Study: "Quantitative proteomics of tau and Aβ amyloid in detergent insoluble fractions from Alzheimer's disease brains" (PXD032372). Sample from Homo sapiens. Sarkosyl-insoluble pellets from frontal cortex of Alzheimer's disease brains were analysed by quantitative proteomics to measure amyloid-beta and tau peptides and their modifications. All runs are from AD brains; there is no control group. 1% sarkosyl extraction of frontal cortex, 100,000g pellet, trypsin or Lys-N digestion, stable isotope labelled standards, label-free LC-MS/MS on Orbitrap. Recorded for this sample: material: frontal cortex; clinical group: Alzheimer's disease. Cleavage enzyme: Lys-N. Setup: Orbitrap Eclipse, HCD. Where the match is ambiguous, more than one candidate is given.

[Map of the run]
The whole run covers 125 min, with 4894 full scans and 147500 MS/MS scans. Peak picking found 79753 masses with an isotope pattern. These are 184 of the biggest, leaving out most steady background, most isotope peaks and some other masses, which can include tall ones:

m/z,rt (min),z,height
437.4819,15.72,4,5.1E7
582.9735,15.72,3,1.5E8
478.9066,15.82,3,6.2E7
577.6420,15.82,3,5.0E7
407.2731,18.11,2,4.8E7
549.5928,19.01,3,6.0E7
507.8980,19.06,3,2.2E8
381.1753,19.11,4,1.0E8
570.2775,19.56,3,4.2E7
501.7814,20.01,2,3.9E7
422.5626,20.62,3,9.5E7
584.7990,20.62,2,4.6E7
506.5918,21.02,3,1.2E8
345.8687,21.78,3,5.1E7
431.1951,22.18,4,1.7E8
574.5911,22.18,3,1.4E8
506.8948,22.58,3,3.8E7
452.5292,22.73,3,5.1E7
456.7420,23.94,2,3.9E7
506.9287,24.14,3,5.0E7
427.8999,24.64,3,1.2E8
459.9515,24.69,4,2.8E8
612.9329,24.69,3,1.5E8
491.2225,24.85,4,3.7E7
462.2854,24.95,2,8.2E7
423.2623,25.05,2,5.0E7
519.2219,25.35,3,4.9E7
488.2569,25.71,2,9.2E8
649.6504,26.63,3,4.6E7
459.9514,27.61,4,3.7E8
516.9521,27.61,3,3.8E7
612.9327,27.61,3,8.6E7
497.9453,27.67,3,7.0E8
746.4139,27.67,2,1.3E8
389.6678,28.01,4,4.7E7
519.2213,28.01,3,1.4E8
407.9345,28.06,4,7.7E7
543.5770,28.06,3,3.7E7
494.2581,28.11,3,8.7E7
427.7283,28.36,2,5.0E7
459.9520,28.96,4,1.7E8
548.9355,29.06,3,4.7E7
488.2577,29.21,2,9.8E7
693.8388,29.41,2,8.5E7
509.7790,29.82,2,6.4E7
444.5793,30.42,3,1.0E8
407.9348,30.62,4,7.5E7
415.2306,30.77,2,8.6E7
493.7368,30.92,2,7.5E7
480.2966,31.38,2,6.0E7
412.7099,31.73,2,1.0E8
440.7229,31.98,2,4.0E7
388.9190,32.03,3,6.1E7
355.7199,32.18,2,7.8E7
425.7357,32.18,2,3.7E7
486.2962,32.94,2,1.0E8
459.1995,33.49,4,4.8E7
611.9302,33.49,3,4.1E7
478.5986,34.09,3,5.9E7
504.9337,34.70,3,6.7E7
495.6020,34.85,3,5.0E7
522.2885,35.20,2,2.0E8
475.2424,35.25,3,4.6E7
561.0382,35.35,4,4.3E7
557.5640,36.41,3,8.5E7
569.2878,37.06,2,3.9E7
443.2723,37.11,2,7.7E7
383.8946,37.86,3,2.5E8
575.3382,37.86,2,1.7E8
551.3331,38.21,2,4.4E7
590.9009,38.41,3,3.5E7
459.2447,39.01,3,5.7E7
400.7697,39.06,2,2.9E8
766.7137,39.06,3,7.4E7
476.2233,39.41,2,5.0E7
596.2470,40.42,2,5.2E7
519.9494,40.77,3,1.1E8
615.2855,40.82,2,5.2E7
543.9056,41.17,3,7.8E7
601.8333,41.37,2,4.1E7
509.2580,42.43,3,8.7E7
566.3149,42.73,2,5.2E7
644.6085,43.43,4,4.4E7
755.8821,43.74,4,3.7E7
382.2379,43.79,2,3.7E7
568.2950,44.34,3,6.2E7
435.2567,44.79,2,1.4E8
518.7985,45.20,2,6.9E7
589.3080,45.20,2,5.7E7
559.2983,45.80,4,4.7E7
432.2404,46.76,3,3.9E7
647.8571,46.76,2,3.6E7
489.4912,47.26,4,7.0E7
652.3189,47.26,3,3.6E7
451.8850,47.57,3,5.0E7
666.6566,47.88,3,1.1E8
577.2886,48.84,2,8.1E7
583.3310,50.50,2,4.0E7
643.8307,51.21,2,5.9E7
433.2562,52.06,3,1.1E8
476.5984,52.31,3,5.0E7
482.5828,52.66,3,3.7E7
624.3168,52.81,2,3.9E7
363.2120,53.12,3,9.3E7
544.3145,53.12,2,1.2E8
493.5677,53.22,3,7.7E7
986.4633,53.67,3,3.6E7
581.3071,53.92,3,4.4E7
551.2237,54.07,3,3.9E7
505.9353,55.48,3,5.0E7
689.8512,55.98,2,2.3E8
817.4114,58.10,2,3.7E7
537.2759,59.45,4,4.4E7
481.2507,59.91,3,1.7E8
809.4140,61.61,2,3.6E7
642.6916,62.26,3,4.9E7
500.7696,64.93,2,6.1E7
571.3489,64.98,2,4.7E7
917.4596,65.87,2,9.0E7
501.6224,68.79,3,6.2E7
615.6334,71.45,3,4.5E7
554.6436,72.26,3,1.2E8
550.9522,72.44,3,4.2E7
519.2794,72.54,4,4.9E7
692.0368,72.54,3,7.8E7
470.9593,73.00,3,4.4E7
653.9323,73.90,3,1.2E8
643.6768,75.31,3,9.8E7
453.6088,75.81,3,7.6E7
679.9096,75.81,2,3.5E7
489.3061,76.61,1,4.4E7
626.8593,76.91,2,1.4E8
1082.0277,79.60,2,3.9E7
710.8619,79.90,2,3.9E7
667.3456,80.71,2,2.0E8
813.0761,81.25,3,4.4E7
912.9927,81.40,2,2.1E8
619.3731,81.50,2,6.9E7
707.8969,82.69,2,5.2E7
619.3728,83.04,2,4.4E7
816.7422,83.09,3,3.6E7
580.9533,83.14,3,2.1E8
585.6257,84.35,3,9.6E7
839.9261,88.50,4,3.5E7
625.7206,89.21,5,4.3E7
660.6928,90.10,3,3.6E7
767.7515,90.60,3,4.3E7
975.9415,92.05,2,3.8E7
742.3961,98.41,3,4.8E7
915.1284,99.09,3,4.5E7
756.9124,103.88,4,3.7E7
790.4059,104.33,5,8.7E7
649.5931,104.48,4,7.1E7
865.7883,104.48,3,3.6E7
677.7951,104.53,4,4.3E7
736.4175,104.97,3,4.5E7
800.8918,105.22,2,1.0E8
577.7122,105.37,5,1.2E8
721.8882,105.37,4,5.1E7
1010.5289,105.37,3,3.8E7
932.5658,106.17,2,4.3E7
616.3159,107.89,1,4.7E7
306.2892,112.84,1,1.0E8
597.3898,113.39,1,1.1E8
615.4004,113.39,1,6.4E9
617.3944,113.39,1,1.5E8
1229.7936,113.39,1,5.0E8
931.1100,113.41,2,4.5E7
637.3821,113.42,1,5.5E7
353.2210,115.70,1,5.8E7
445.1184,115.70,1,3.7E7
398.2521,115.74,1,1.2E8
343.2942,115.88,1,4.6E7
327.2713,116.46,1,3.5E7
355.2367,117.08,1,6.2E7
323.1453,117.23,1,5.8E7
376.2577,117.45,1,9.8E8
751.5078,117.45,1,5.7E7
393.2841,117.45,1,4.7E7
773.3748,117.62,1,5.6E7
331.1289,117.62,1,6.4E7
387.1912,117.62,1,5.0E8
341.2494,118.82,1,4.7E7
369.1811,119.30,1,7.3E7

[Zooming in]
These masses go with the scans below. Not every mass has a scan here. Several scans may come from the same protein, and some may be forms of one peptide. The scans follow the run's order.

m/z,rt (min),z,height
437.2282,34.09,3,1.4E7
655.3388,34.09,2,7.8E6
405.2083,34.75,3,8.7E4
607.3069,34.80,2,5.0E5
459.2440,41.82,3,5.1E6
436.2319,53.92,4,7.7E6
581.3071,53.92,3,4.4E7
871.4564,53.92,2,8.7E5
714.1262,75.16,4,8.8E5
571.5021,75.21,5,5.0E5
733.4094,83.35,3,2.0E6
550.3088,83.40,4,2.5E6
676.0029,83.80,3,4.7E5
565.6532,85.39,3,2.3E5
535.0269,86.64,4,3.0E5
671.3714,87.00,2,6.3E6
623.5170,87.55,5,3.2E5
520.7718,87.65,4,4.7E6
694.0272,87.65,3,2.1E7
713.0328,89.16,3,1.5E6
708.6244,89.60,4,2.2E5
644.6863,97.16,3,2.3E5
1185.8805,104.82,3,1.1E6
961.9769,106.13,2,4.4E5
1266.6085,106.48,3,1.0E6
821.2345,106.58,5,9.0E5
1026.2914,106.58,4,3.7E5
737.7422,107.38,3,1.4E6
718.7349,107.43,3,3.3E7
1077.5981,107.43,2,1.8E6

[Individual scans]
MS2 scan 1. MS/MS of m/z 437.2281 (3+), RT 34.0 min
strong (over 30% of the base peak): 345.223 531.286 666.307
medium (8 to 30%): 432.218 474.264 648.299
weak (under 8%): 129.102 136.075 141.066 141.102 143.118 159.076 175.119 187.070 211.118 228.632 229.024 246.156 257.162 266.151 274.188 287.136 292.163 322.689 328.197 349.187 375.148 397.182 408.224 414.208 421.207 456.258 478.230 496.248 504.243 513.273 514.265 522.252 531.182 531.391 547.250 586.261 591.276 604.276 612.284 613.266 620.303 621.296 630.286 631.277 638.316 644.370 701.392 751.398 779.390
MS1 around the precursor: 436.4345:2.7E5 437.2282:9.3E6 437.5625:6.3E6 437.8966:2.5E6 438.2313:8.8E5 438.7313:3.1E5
Ranked matches:
- KYETSGIGEARV: confident, 99%
Fragment annotation: [(531.286, "y(5)"), (345.223, "y(3)"), (666.307, "b(6)"), (648.299, "b(6)-H2O"), (474.264, "y(4)"), (187.070, "int. GE"), (159.076, "int. GE-CO"), (638.316, "a(6)"), (701.392, "y(7)"), (421.207, "b(3)"), (414.208, "int. GEAR"), (513.273, "y(5)-H2O"), (136.075, "immonium Y"), (644.370, "y(6)"), (375.148, "int. ETSG"), (228.632, "y(4)-H2O++"), (779.390, "b(7)"), (257.162, "y(2)-NH3"), (292.163, "b(2)"), (591.276, "b(5)-H2O"), (504.243, "b(4)-H2O"), (751.398, "a(7)"), (456.258, "y(4)-H2O"), (522.252, "b(4)"), (322.689, "y(6)++"), (514.265, "y(5)-NH3"), (328.197, "y(3)-NH3"), (274.188, "y(2)")]

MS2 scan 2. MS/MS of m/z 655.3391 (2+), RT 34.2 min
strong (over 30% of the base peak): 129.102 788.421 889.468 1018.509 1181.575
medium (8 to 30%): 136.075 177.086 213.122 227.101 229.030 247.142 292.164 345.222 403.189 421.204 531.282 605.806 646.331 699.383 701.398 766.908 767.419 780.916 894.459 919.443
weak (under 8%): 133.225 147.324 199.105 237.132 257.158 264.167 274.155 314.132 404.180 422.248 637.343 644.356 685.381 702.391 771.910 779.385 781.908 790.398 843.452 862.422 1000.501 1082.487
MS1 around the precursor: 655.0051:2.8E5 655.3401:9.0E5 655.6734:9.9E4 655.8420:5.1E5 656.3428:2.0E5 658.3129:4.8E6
The same neutral mass as scan 1, in a different charge state and at about the same time. Shared peaks include that scan's b(2), b(3), b(7), y(3), y(5) and y(7).
Ranked matches:
- KYETSGIGEARV: confident, 99%
Fragment annotation: [(1181.575, "y(11)"), (1018.509, "y(10)"), (889.468, "y(9)"), (788.421, "y(8)"), (345.222, "y(3)"), (701.398, "y(7)"), (646.331, "precursor-H2O++"), (136.075, "immonium Y"), (531.282, "y(5)"), (292.164, "b(2)"), (421.204, "b(3)"), (403.189, "b(3)-H2O"), (779.385, "b(7)"), (404.180, "b(3)-NH3"), (1000.501, "y(10)-H2O"), (257.158, "y(2)-NH3"), (274.155, "b(2)-H2O"), (264.167, "a(2)")]

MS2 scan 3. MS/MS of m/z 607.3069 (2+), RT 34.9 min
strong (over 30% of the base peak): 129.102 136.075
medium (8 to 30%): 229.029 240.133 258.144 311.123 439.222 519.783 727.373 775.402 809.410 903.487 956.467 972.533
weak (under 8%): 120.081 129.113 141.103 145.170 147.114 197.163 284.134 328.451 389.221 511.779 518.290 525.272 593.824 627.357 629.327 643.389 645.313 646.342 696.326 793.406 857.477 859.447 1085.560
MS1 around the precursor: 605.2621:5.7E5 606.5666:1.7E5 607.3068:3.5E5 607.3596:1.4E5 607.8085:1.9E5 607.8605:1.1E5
Ranked matches:
- KEFLQEKYE: confident, 99%
Fragment annotation: [(136.075, "immonium Y"), (240.133, "b(2)-H2O"), (775.402, "b(6)"), (311.123, "y(2)"), (903.487, "b(7)"), (439.222, "y(3)"), (956.467, "y(7)"), (258.144, "b(2)"), (809.410, "y(6)"), (629.327, "b(5)-NH3"), (120.081, "immonium F"), (696.326, "y(5)"), (525.272, "b(8)-NH3++"), (518.290, "b(4)")]

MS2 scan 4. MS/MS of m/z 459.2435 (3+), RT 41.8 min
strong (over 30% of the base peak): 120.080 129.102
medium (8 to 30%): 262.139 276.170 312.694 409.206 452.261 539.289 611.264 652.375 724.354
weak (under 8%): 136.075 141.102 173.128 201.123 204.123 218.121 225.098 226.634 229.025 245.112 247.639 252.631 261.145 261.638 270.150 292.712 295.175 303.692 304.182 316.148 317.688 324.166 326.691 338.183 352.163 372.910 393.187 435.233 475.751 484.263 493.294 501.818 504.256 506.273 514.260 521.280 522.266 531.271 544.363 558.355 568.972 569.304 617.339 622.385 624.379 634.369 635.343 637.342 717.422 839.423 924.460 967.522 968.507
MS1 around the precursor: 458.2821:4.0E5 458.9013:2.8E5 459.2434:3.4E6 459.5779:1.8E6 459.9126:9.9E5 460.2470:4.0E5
Ranked matches:
- KSVHSLISDFKD: confident, 99%
Fragment annotation: [(120.080, "immonium F"), (611.264, "y(5)"), (262.139, "y(2)"), (409.206, "y(3)"), (276.170, "int. FK"), (652.375, "b(6)"), (724.354, "y(6)"), (539.289, "b(5)"), (452.261, "b(4)"), (218.121, "b(4)-NH3++"), (326.691, "b(6)++"), (226.634, "b(4)++"), (261.638, "b(5)-NH3++"), (270.150, "b(5)++"), (173.128, "int. SL-CO"), (435.233, "b(4)-NH3"), (475.751, "b(9)-NH3++"), (484.263, "b(9)++"), (967.522, "b(9)"), (634.369, "b(6)-H2O"), (521.280, "b(5)-H2O"), (261.145, "b(5)-H2O++"), (635.343, "b(6)-NH3"), (531.271, "y(9)++"), (317.688, "b(6)-H2O++"), (316.148, "int. ISD"), (201.123, "int. SL"), (522.266, "b(5)-NH3"), (324.166, "int. SVH"), (245.112, "y(2)-NH3"), (924.460, "y(8)"), (624.379, "a(6)"), (225.098, "int. HS"), (338.183, "int. HSL")]

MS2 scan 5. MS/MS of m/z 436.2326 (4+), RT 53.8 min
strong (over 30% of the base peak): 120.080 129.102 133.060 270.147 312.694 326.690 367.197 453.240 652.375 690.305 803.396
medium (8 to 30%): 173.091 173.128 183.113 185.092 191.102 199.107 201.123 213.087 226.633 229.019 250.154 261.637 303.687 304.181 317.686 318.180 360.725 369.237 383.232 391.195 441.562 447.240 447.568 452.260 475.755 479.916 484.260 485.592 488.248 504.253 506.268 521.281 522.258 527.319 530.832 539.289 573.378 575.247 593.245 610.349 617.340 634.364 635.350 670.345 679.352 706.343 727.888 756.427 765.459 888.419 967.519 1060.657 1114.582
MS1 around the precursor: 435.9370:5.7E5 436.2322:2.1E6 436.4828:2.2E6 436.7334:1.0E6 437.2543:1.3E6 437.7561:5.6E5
Against scan 4, this peptide measures about 366.19 Da heavier. Shared peaks include that scan's b(4), b(4)++, b(5), b(5)++, b(6), b(6)++, b(9) and b(9)++.
Ranked matches:
- KSVHSLISDFKDPPTA: confident, 99%
Fragment annotation: [(120.080, "immonium F"), (367.197, "y(4)-H2O"), (652.375, "b(6)"), (270.147, "b(5)++"), (453.240, "b(12)+++"), (326.690, "b(6)++"), (539.289, "b(5)"), (484.260, "b(9)++"), (391.195, "int. DFK"), (191.102, "y(2)"), (485.592, "b(13)+++"), (452.260, "b(4)"), (383.232, "b(7)++"), (521.281, "b(5)-H2O"), (679.352, "b(12)++"), (635.350, "b(6)-NH3"), (670.345, "b(12)-H2O++"), (522.258, "b(5)-NH3"), (634.364, "b(6)-H2O"), (318.180, "b(6)-NH3++"), (317.686, "b(6)-H2O++"), (727.888, "b(13)++"), (199.107, "b(2)-NH3"), (173.091, "y(2)-H2O"), (967.519, "b(9)"), (488.248, "int. FKDP"), (173.128, "int. SL-CO"), (226.633, "b(4)++"), (213.087, "int. DP"), (185.092, "int. DP-CO"), (475.755, "b(9)-NH3++"), (261.637, "b(5)-NH3++"), (765.459, "b(7)"), (201.123, "int. SL"), (183.113, "int. SL-H2O"), (1114.582, "b(10)")]

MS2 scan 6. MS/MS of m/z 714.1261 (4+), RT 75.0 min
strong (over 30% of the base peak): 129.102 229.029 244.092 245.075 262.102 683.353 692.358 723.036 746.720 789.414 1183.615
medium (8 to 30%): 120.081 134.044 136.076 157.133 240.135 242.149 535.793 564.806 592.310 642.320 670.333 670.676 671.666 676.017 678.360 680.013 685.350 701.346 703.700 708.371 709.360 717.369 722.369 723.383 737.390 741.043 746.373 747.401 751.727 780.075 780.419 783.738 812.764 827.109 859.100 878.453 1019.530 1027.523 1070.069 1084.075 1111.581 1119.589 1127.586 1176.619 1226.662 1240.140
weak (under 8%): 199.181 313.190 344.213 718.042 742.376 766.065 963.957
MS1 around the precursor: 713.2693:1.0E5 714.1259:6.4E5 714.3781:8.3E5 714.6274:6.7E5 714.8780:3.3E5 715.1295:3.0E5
Ranked matches:
- KEYPAVRYRGEYKDNALLAQLIQD: probable, 90%
Fragment annotation: [(244.092, "y(2)-H2O"), (245.075, "y(2)-NH3"), (789.414, "b(20)+++"), (723.036, "b(18)+++"), (262.102, "y(2)"), (1183.615, "b(20)++"), (746.720, "b(19)+++"), (685.350, "b(17)+++"), (1119.589, "b(19)++"), (827.109, "b(21)+++"), (1027.523, "b(17)++"), (134.044, "y(1)"), (1084.075, "b(18)++"), (878.453, "b(14)++"), (1240.140, "b(21)++"), (242.149, "int. QL"), (136.076, "immonium Y"), (240.135, "b(2)-H2O"), (670.676, "y(17)+++"), (670.333, "y(6)-NH3")]

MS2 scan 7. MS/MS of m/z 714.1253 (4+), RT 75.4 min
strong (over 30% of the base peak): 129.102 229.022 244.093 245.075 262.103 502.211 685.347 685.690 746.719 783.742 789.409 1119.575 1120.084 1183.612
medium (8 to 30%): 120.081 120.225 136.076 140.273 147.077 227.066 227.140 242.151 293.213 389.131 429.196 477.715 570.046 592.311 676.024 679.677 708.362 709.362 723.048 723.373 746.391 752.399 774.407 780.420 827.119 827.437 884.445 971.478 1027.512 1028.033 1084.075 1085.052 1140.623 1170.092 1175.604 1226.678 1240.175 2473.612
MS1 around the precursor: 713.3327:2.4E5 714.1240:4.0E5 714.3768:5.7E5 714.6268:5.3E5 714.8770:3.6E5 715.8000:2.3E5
Same precursor as scan 6 and at about the same time. Recurring here: scan 6's b(18)++, b(18)+++, b(19)++, b(19)+++, b(20)++, b(20)+++, b(21)+++ and y(2).
Ranked matches:
- KEYPAVRYRGEYKDNALLAQLIQD: probable, 90%
Fragment annotation: [(789.409, "b(20)+++"), (262.103, "y(2)"), (244.093, "y(2)-H2O"), (245.075, "y(2)-NH3"), (1183.612, "b(20)++"), (1120.084, "b(19)++ 13C"), (746.719, "b(19)+++"), (1119.575, "b(19)++"), (685.347, "b(17)+++"), (1084.075, "b(18)++"), (723.048, "b(18)+++"), (1027.512, "b(17)++"), (136.076, "immonium Y"), (827.437, "b(7)-NH3"), (1240.175, "b(21)++"), (827.119, "b(21)+++"), (242.151, "int. QL")]

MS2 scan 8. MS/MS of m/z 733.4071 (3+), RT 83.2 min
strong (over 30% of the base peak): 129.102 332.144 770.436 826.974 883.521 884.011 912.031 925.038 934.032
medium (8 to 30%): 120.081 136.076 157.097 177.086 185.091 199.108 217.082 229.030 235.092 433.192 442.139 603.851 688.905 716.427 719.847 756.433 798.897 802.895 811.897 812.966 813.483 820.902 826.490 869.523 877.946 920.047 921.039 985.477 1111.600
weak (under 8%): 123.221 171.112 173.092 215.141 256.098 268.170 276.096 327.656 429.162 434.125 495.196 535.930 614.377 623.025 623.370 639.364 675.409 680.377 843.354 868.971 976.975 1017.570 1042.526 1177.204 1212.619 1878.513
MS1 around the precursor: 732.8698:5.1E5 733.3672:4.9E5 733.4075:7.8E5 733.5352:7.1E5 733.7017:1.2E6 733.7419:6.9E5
Ranked matches:
- KRREPLPSLEAVYLITPSE: probable, 90%
Fragment annotation: [(332.144, "y(3)"), (826.974, "b(14)++"), (925.038, "b(16)-H2O++"), (770.436, "b(13)++"), (883.521, "b(15)++"), (934.032, "b(16)++"), (688.905, "b(12)++"), (185.091, "int. PS"), (235.092, "y(2)"), (433.192, "y(4)"), (136.076, "immonium Y"), (157.097, "int. PS-CO"), (603.851, "b(10)++"), (199.108, "int. TP"), (217.082, "y(2)-H2O"), (639.364, "b(11)++"), (1017.570, "b(18)-NH3++"), (171.112, "int. AV")]

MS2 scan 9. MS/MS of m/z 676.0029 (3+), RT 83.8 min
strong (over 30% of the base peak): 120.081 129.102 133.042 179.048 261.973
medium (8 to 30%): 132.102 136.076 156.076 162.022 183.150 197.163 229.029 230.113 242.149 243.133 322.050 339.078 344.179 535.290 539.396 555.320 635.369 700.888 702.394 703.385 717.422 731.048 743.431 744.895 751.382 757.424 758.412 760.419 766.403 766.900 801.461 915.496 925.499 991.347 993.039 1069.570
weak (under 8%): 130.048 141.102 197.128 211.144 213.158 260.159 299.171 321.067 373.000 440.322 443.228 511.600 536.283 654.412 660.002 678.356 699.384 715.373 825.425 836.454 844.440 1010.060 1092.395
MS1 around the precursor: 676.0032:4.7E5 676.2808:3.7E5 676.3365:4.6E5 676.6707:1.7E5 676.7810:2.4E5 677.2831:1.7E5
Ranked matches:
- KVLVVDQLSMRMLSSC[Carbamidomethyl]C[Carbamidomethyl]: confident, 99%
Fragment annotation: [(179.048, "y(1)"), (133.042, "immonium C(cam)"), (339.078, "y(2)"), (635.369, "b(11)++"), (757.424, "b(13)++"), (700.888, "b(12)++"), (321.067, "y(2)-H2O"), (654.412, "b(6)"), (211.144, "b(2)-NH3"), (440.322, "b(4)")]

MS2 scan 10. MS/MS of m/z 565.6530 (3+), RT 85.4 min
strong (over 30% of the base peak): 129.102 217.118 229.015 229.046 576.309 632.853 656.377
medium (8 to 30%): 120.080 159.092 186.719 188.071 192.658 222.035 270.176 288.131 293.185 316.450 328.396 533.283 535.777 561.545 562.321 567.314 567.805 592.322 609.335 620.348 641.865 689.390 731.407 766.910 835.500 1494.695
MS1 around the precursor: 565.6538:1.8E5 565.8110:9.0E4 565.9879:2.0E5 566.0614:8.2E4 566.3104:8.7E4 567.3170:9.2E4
Ranked matches:
- KWEVLIGSTHILTPT: probable, 90%
Fragment annotation: [(217.118, "y(2)"), (576.309, "b(10)++"), (632.853, "b(11)++"), (656.377, "b(5)"), (567.805, "b(10)-NH3++"), (689.390, "b(12)++"), (731.407, "b(13)-NH3++"), (567.314, "b(10)-H2O++"), (159.092, "immonium W")]

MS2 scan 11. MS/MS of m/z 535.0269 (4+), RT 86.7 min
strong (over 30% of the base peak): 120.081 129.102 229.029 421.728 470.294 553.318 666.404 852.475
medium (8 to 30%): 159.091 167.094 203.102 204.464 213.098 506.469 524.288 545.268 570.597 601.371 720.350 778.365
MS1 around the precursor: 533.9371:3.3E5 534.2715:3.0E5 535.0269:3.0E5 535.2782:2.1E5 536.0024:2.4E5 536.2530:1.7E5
Ranked matches:
- KEVLLDEDDDLWIALRH[Carbamidomethyl]: possible, 40%
Fragment annotation: [(470.294, "b(4)"), (666.404, "y(5)"), (553.318, "y(4)"), (852.475, "y(6)"), (720.350, "y(11)++"), (159.091, "immonium W"), (213.098, "y(1)")]

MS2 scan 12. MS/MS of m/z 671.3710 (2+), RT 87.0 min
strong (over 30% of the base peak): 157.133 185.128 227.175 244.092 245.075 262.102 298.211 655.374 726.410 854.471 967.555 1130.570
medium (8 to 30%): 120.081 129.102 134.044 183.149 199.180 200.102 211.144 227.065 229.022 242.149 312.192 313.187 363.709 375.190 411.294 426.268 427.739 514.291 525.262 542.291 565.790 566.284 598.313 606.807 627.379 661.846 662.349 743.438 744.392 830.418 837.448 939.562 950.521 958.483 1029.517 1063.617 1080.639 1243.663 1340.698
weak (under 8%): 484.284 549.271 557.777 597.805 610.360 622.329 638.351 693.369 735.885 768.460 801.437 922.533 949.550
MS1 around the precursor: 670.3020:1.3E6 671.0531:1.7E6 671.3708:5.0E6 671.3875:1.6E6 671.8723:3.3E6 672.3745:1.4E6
Against scan 7, this peptide measures about 1511.74 Da lighter. The peaks in common include scan 7's y(2). Moved by the same mass, divided by the ion's charge: scan 7's b(19)++ to 363.709 (b(7)++ here), b(20)++ to 427.739 (b(8)++ here).
Ranked matches:
- KDNALLAQLIQD: confident, 99%
Fragment annotation: [(854.471, "b(8)"), (967.555, "b(9)"), (244.092, "y(2)-H2O"), (245.075, "y(2)-NH3"), (262.102, "y(2)"), (655.374, "b(6)"), (185.128, "int. AL"), (298.211, "int. ALL"), (726.410, "b(7)"), (227.175, "int. LL"), (157.133, "int. AL-CO"), (1080.639, "b(10)"), (542.291, "b(5)"), (199.180, "int. LL-CO"), (242.149, "int. QL"), (313.187, "int. LAQ"), (950.521, "b(9)-NH3"), (200.102, "int. AQ"), (134.044, "y(1)"), (363.709, "b(7)++"), (426.268, "int. LLAQ"), (837.448, "b(8)-NH3"), (939.562, "a(9)"), (627.379, "a(6)"), (375.190, "y(3)"), (598.313, "y(5)-H2O"), (427.739, "b(8)++"), (1063.617, "b(10)-NH3"), (525.262, "b(5)-NH3"), (484.284, "b(9)++"), (949.550, "b(9)-H2O"), (638.351, "b(6)-NH3")]

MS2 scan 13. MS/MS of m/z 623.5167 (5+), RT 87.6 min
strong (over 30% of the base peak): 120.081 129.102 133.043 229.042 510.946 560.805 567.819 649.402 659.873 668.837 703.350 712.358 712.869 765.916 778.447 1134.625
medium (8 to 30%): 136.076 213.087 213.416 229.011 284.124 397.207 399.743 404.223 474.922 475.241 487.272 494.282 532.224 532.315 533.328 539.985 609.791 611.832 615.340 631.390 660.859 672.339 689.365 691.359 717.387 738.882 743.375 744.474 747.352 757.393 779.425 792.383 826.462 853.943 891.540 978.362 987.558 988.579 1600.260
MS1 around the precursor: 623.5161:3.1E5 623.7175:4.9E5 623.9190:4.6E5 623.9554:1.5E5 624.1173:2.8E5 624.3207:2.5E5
Ranked matches:
- KYRAAHVFFTDSC[Carbamidomethyl]PDALFNELVKSRAA: confident, 99%
Fragment annotation: [(765.916, "y(14)++"), (120.081, "immonium F"), (712.358, "b(12)++"), (703.350, "b(12)-H2O++"), (668.837, "b(11)++"), (659.873, "y(12)++"), (1134.625, "y(10)"), (560.805, "b(9)++"), (133.043, "immonium C(cam)"), (510.946, "y(14)+++"), (567.819, "y(10)++"), (284.124, "int. PDA"), (213.087, "int. PD"), (487.272, "b(8)++"), (136.076, "immonium Y"), (717.387, "y(13)++"), (987.558, "y(9)"), (792.383, "b(13)++"), (532.315, "y(5)"), (631.390, "y(6)"), (757.393, "y(14)-NH3++"), (826.462, "b(7)"), (404.223, "y(4)"), (744.474, "y(7)"), (475.241, "b(12)+++"), (397.207, "int. PDAL"), (494.282, "y(9)++")]

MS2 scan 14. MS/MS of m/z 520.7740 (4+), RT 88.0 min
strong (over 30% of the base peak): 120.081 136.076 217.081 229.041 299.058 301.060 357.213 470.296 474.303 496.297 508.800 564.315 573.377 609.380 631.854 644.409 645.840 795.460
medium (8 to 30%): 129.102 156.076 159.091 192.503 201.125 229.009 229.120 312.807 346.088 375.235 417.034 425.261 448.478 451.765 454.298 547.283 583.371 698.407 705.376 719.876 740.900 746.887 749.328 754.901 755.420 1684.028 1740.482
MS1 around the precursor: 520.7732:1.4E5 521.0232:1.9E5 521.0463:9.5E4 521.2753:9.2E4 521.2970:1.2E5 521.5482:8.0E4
Ranked matches:
- KEVLLDEDDDLWIALRH: confident, 99%
Fragment annotation: [(470.296, "b(4)"), (609.380, "y(5)"), (496.297, "y(4)"), (795.460, "y(6)"), (357.213, "b(3)"), (159.091, "immonium W"), (698.407, "b(6)"), (346.088, "int. DDD"), (156.076, "y(1)"), (425.261, "y(3)")]

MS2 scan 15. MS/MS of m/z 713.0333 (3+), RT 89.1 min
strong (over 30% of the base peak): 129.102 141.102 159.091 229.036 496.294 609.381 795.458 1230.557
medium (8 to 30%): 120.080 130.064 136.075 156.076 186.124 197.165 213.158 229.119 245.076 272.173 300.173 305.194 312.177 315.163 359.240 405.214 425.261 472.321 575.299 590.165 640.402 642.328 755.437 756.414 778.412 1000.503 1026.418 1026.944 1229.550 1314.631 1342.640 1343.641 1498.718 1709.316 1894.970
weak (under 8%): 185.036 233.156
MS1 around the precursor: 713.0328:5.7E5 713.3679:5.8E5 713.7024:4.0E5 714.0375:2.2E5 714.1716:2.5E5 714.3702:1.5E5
Ranked matches:
- KE[Carbamidomethyl]VLLDEDDDLWIALRH: possible, 50%
- K[Carbamidomethyl]EVLLDEDDDLWIALRH: unlikely, 25%
- [Carbamidomethyl]-KEVLLDEDDDLWIALRH: unlikely, 15%
Fragment annotation under the best match: [(159.091, "immonium W"), (795.458, "y(6)"), (496.294, "y(4)"), (609.381, "y(5)"), (1230.557, "b(10) 13C"), (1229.550, "b(10)"), (1343.641, "b(11) 13C"), (640.402, "b(5)"), (156.076, "y(1)"), (425.261, "y(3)"), (1342.640, "b(11)"), (755.437, "b(6)"), (312.177, "y(2)"), (245.076, "int. DE"), (315.163, "b(2)"), (1314.631, "a(11)"), (305.194, "y(5)++"), (229.119, "int. LD"), (213.158, "int. VL")]

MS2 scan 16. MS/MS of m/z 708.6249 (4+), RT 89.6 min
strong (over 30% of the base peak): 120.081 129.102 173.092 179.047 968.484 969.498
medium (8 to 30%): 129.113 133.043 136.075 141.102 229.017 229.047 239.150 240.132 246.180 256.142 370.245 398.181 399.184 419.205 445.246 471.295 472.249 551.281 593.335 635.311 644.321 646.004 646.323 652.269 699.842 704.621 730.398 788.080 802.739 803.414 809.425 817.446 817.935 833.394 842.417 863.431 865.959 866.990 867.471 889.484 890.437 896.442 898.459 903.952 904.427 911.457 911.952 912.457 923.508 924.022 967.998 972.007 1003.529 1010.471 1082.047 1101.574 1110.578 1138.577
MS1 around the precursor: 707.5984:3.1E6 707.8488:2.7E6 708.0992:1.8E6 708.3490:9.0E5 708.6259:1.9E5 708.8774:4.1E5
Ranked matches:
- KQIWLGLFDDRSSAIPDFRDPQKV: probable, 90%
Fragment annotation: [(120.081, "b(2)-H2O++"), (445.246, "y(7)++"), (730.398, "b(12)++"), (1082.047, "y(19)++"), (1101.574, "y(9)"), (809.425, "b(14)++"), (865.959, "b(15)++"), (239.150, "b(2)-H2O"), (972.007, "b(17)++"), (240.132, "b(2)-NH3"), (471.295, "y(4)"), (370.245, "b(3)"), (551.281, "y(9)++"), (1138.577, "y(20)++"), (246.180, "y(2)"), (889.484, "y(7)"), (419.205, "int. DFR"), (129.113, "immonium R")]
Another precursor seems to contribute: KSGTASVVC[Carbamidomethyl]LLNNFYPREA [z=3] - y(4) 472.249, y(5) 635.311, b(9) 890.437, b(10) 1003.529, y(8) 1010.471

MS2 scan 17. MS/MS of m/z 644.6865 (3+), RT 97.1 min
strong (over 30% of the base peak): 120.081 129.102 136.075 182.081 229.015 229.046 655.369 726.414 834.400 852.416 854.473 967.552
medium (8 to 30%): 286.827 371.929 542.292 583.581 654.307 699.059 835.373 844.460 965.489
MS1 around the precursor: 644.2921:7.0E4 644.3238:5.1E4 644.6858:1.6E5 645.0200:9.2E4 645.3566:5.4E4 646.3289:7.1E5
Compared with scan 12, this peptide measures about 590.31 Da heavier. Shared peaks include scan 12's b(5), b(6), b(7), b(8) and b(9). Shifted by that mass: scan 12's y(2) to 852.416 (y(7) here), y(3) to 965.489 (y(8) here).
Ranked matches:
- KDNALLAQLIQDKLDAY: probable, 90%
Fragment annotation: [(136.075, "immonium Y"), (854.473, "b(8)"), (655.369, "b(6)"), (182.081, "y(1)"), (726.414, "b(7)"), (852.416, "y(7)"), (967.552, "b(9)"), (834.400, "y(7)-H2O"), (542.292, "b(5)"), (835.373, "y(7)-NH3"), (965.489, "y(8)")]

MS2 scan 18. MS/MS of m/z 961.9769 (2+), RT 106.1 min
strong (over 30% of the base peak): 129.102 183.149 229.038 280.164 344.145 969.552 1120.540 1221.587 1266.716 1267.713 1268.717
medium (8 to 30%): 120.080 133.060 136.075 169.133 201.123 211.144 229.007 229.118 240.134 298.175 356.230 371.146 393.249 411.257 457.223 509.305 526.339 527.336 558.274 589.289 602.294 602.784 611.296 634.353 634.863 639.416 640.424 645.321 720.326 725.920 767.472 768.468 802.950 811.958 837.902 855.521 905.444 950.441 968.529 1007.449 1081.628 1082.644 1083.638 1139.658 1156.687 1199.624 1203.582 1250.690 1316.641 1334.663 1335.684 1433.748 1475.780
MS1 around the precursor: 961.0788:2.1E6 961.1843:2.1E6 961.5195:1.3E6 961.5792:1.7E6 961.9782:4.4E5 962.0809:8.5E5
Ranked matches:
- KMTDIMTEGITIVEDIN: probable, 90%
Fragment annotation: [(1120.540, "b(10)"), (344.145, "y(3)-NH3"), (1221.587, "b(11)"), (611.296, "b(11)++"), (1203.582, "b(11)-H2O"), (950.441, "b(8)"), (229.118, "y(2)-NH3"), (1334.663, "b(12)"), (133.060, "y(1)"), (1316.641, "b(12)-H2O"), (1007.449, "b(9)"), (602.784, "b(11)-NH3++"), (602.294, "b(11)-H2O++"), (1433.748, "b(13)"), (589.289, "y(5)")]

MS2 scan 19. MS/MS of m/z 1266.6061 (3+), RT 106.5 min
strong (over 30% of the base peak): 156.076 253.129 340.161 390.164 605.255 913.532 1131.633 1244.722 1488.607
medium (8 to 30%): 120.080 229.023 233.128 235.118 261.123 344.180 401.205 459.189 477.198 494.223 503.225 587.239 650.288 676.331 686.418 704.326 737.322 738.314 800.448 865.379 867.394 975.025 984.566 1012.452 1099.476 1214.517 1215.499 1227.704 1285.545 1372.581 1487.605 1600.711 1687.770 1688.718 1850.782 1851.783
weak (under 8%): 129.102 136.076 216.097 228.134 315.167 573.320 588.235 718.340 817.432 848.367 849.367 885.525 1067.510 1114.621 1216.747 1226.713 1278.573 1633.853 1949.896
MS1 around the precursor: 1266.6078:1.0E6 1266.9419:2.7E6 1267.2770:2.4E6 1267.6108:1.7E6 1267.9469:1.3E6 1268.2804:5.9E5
Ranked matches:
- KTLTEINIAFLPYESQVYSLDSADSFQSFYSPH: confident, 99%
Fragment annotation: [(1244.722, "b(11)"), (253.129, "y(2)"), (156.076, "y(1)"), (1131.633, "b(10)"), (390.164, "int. PYE"), (1488.607, "y(13) 13C"), (340.161, "y(3)"), (605.255, "int. PYESQ"), (913.532, "b(8)"), (704.326, "int. PYESQV"), (737.322, "y(6)"), (1487.605, "y(13)"), (984.566, "b(9)"), (1851.783, "y(16) 13C"), (503.225, "y(4)"), (1372.581, "y(12)"), (1214.517, "y(10)"), (1099.476, "y(9)"), (1850.782, "y(16)"), (235.118, "y(2)-H2O"), (650.288, "y(5)"), (261.123, "int. PY"), (686.418, "b(6)"), (800.448, "b(7)"), (865.379, "y(7)"), (1285.545, "y(11)"), (120.080, "immonium F"), (1600.711, "y(14)"), (233.128, "int. PY-CO"), (344.180, "int. LTE"), (1227.704, "b(11)-NH3"), (1012.452, "y(8)"), (477.198, "int. PYES"), (216.097, "int. SQ"), (228.134, "int. IN"), (136.076, "immonium Y"), (849.367, "y(7)-NH3 13C"), (1226.713, "b(11)-H2O"), (848.367, "y(7)-NH3"), (573.320, "b(5)"), (1633.853, "b(14)"), (1114.621, "b(10)-NH3"), (817.432, "b(14)++"), (315.167, "int. SQV")]

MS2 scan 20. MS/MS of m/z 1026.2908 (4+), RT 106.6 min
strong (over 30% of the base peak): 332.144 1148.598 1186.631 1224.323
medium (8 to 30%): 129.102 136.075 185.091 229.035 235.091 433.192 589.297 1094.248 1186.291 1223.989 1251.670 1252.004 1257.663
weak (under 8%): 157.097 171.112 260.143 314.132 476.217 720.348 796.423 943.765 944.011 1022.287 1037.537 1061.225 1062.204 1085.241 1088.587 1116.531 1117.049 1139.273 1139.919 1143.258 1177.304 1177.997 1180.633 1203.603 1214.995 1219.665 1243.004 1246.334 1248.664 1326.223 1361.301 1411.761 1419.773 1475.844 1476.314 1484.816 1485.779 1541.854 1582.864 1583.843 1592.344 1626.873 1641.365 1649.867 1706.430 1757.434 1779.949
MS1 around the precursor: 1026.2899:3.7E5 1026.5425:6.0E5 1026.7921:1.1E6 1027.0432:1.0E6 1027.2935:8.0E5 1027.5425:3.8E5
Relative to scan 8, the neutral mass is about 1903.93 Da heavier. The peaks in common include that scan's y(2), y(3) and y(4).
Ranked matches:
- KMTDIMTEGITIVEDINKRREPLPSLEAVYLITPSE: probable, 90%
Fragment annotation: [(332.144, "y(3)"), (1186.631, "b(31)+++ 13C"), (1224.323, "b(32)+++ 13C"), (1148.598, "b(30)+++"), (1186.291, "b(31)+++"), (433.192, "y(4)"), (1094.248, "b(29)+++"), (185.091, "int. PS"), (136.075, "immonium Y"), (1257.663, "b(33)+++"), (235.091, "y(2)"), (1223.989, "b(32)+++"), (589.297, "b(5)"), (157.097, "int. PS-CO"), (1061.225, "b(28)+++"), (476.217, "b(4)"), (314.132, "y(3)-H2O"), (720.348, "b(6)"), (171.112, "int. GI"), (1037.537, "b(27)+++"), (1326.223, "y(23)-H2O++"), (1757.434, "y(31)++"), (260.143, "b(2)"), (1641.365, "y(29)++")]

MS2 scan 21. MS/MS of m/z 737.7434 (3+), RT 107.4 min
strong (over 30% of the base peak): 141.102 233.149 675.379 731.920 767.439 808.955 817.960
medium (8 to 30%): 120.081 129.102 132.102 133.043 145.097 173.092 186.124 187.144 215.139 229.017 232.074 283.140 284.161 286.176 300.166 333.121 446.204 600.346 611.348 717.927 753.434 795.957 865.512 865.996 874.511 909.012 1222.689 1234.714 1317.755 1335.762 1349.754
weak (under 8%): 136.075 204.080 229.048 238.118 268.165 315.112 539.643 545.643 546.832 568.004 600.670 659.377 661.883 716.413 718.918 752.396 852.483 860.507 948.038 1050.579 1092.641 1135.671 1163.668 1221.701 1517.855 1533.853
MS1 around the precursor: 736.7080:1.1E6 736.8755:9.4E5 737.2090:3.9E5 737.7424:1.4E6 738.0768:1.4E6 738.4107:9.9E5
Ranked matches:
- K[Carbamidomethyl]NPILERLAEQIATLC[Carbamidomethyl]ATL: possible, 50%
- [Carbamidomethyl]-KNPILERLAEQIATLC[Carbamidomethyl]ATL: unlikely, 30%
Fragment annotation under the best match: [(808.955, "b(14)-H2O++"), (675.379, "b(11)++"), (767.439, "b(13)++"), (731.920, "b(12)++"), (233.149, "y(2)"), (817.960, "b(14)++"), (133.043, "immonium C(cam)"), (283.140, "b(2)-NH3"), (865.512, "b(15)-H2O++"), (173.092, "int. AT"), (333.121, "int. C[Carbamidomethyl]AT"), (865.996, "b(15)-NH3++"), (132.102, "y(1)"), (232.074, "int. C[Carbamidomethyl]A"), (215.139, "y(2)-H2O"), (611.348, "b(10)++"), (300.166, "b(2)"), (446.204, "y(4)-H2O"), (145.097, "int. AT-CO"), (286.176, "y(3)-H2O"), (874.511, "b(15)++"), (1349.754, "b(11)"), (1221.701, "b(10)"), (204.080, "int. C[Carbamidomethyl]A-CO"), (315.112, "int. C[Carbamidomethyl]AT-H2O"), (546.832, "b(9)++"), (1092.641, "b(9)"), (1533.853, "b(13)")]

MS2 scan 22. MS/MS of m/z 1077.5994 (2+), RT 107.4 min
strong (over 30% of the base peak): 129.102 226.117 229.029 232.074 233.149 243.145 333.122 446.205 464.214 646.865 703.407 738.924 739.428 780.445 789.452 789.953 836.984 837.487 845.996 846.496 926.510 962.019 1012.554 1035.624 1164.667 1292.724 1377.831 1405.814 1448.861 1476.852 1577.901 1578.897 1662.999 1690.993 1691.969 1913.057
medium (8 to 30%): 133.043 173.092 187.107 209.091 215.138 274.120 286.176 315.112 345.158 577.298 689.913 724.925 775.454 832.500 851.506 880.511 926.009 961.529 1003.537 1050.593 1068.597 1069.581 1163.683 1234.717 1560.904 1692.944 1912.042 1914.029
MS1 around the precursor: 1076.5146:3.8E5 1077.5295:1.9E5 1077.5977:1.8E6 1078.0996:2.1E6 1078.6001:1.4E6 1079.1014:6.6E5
Ranked matches:
- KNPILERLAEQIATLC[Carbamidomethyl]ATL: confident, 99%
Fragment annotation: [(789.953, "b(14)++ 13C"), (789.452, "b(14)++"), (1476.852, "b(13)"), (1405.814, "b(12)"), (780.445, "b(14)-H2O++"), (446.205, "y(4)-H2O"), (1164.667, "b(10)"), (333.122, "int. C[Carbamidomethyl]AT"), (1292.724, "b(11)"), (837.487, "b(15)-NH3++"), (739.428, "b(13)++ 13C"), (1690.993, "b(15)"), (846.496, "b(15)++ 13C"), (1913.057, "y(17) 13C"), (926.510, "b(16)++ 13C"), (738.924, "b(13)++"), (232.074, "int. C[Carbamidomethyl]A"), (845.996, "b(15)++"), (1035.624, "b(9)"), (646.865, "b(11)++"), (703.407, "b(12)++"), (836.984, "b(15)-H2O++"), (464.214, "y(4)"), (243.145, "b(2)"), (1448.861, "a(13)"), (1578.897, "b(14) 13C"), (1577.901, "b(14)"), (233.149, "y(2)"), (226.117, "b(2)-NH3"), (133.043, "immonium C(cam)"), (1912.042, "y(17)"), (926.009, "b(16)++"), (1003.537, "b(18)-NH3++"), (961.529, "b(17)++"), (286.176, "y(3)-H2O"), (274.120, "int. LC[Carbamidomethyl]"), (215.138, "y(2)-H2O"), (173.092, "int. AT"), (1068.597, "precursor-H2O++"), (315.112, "int. C[Carbamidomethyl]AT-H2O"), (345.158, "int. LC[Carbamidomethyl]A"), (577.298, "y(5)"), (851.506, "b(7)")]

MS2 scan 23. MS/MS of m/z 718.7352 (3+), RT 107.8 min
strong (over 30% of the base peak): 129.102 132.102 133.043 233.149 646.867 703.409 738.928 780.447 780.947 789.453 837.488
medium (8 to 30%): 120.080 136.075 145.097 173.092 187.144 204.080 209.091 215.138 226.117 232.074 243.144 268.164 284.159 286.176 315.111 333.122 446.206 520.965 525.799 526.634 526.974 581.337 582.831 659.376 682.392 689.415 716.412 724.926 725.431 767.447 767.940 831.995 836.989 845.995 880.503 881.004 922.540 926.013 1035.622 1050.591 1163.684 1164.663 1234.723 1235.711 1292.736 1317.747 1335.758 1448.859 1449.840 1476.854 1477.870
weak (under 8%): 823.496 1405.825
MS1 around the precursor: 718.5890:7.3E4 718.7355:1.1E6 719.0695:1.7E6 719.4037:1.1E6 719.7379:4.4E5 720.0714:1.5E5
Same neutral mass as scan 22, at another charge and at about the same time. The peaks in common include that scan's b(12), b(12)++, b(13), b(13)++, b(14)++, b(15)++, b(16)++ and y(2).
Ranked matches:
- KNPILERLAEQIATLC[Carbamidomethyl]ATL: confident, 99%
Fragment annotation: [(233.149, "y(2)"), (780.947, "b(14)-NH3++"), (738.928, "b(13)++"), (780.447, "b(14)-H2O++"), (646.867, "b(11)++"), (789.453, "b(14)++"), (703.409, "b(12)++"), (133.043, "immonium C(cam)"), (837.488, "b(15)-NH3++"), (132.102, "y(1)"), (173.092, "int. AT"), (845.995, "b(15)++"), (215.138, "y(2)-H2O"), (836.989, "b(15)-H2O++"), (446.206, "y(4)-H2O"), (333.122, "int. C[Carbamidomethyl]AT"), (243.144, "b(2)"), (1164.663, "b(10)"), (286.176, "y(3)-H2O"), (232.074, "int. C[Carbamidomethyl]A"), (226.117, "b(2)-NH3"), (145.097, "int. AT-CO"), (926.013, "b(16)++"), (315.111, "int. C[Carbamidomethyl]AT-H2O"), (1448.859, "a(13)"), (1292.736, "b(11)"), (1477.870, "b(13) 13C"), (204.080, "int. C[Carbamidomethyl]A-CO"), (1476.854, "b(13)"), (1035.622, "b(9)"), (1405.825, "b(12)")]

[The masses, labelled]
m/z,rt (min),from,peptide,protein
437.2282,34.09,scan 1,KYETSGIGEARV,STXBP1
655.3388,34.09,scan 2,KYETSGIGEARV,STXBP1
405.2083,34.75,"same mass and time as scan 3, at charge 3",KEFLQEKYE,AGFG1 (or a close relative)
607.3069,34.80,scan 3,KEFLQEKYE,AGFG1 (or a close relative)
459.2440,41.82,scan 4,KSVHSLISDFKD,STXBP1
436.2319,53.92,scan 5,KSVHSLISDFKDPPTA,STXBP1
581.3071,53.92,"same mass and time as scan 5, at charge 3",KSVHSLISDFKDPPTA,STXBP1
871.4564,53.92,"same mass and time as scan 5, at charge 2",KSVHSLISDFKDPPTA,STXBP1
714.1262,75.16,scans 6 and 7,KEYPAVRYRGEYKDNALLAQLIQD,STXBP1
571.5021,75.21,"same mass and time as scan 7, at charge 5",KEYPAVRYRGEYKDNALLAQLIQD,STXBP1
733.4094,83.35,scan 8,KRREPLPSLEAVYLITPSE,STXBP1
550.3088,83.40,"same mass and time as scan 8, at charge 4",KRREPLPSLEAVYLITPSE,STXBP1
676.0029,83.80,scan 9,KVLVVDQLSMRMLSSC[Carbamidomethyl]C[Carbamidomethyl],STXBP1
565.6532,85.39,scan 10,KWEVLIGSTHILTPT,a variant or close relative of STXBP1
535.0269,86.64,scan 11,KEVLLDEDDDLWIALRH[Carbamidomethyl] (only a guess),"STXBP1, if the peptide is right"
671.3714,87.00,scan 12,KDNALLAQLIQD,STXBP1
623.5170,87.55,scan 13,KYRAAHVFFTDSC[Carbamidomethyl]PDALFNELVKSRAA,STXBP1
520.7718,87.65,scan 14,KEVLLDEDDDLWIALRH,STXBP1
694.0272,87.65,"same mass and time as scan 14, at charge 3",KEVLLDEDDDLWIALRH,STXBP1
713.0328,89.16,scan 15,KE[Carbamidomethyl]VLLDEDDDLWIALRH (site uncertain),STXBP1
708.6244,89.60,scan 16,KQIWLGLFDDRSSAIPDFRDPQKV,AGFG1
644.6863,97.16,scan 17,KDNALLAQLIQDKLDAY,STXBP1
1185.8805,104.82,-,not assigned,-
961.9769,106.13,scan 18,KMTDIMTEGITIVEDIN,STXBP1
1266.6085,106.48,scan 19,KTLTEINIAFLPYESQVYSLDSADSFQSFYSPH,STXBP1
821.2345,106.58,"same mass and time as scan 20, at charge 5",KMTDIMTEGITIVEDINKRREPLPSLEAVYLITPSE,STXBP1
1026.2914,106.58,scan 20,KMTDIMTEGITIVEDINKRREPLPSLEAVYLITPSE,STXBP1
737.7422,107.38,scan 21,K[Carbamidomethyl]NPILERLAEQIATLC[Carbamidomethyl]ATL (site uncertain),STXBP1
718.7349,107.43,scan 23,KNPILERLAEQIATLC[Carbamidomethyl]ATL,STXBP1
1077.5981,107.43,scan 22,KNPILERLAEQIATLC[Carbamidomethyl]ATL,STXBP1

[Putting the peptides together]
- Scans 1, 2, 4, 5, 6, 7, 8, 9, 10, 12, 13, 14, 15, 17, 18, 19, 20, 21, 22 and 23: 15 peptides of Syntaxin-binding protein 1 (STXBP1, P61764) or of its close relatives. Scan 11 may belong here too.
- Scans 3 and 16: 2 peptides of Arf-GAP domain and FG repeat-containing protein 1 (AGFG1, P52594). These scans cover residues 90-122 of its 562 residues. 1 of the peptides could also come from a close relative.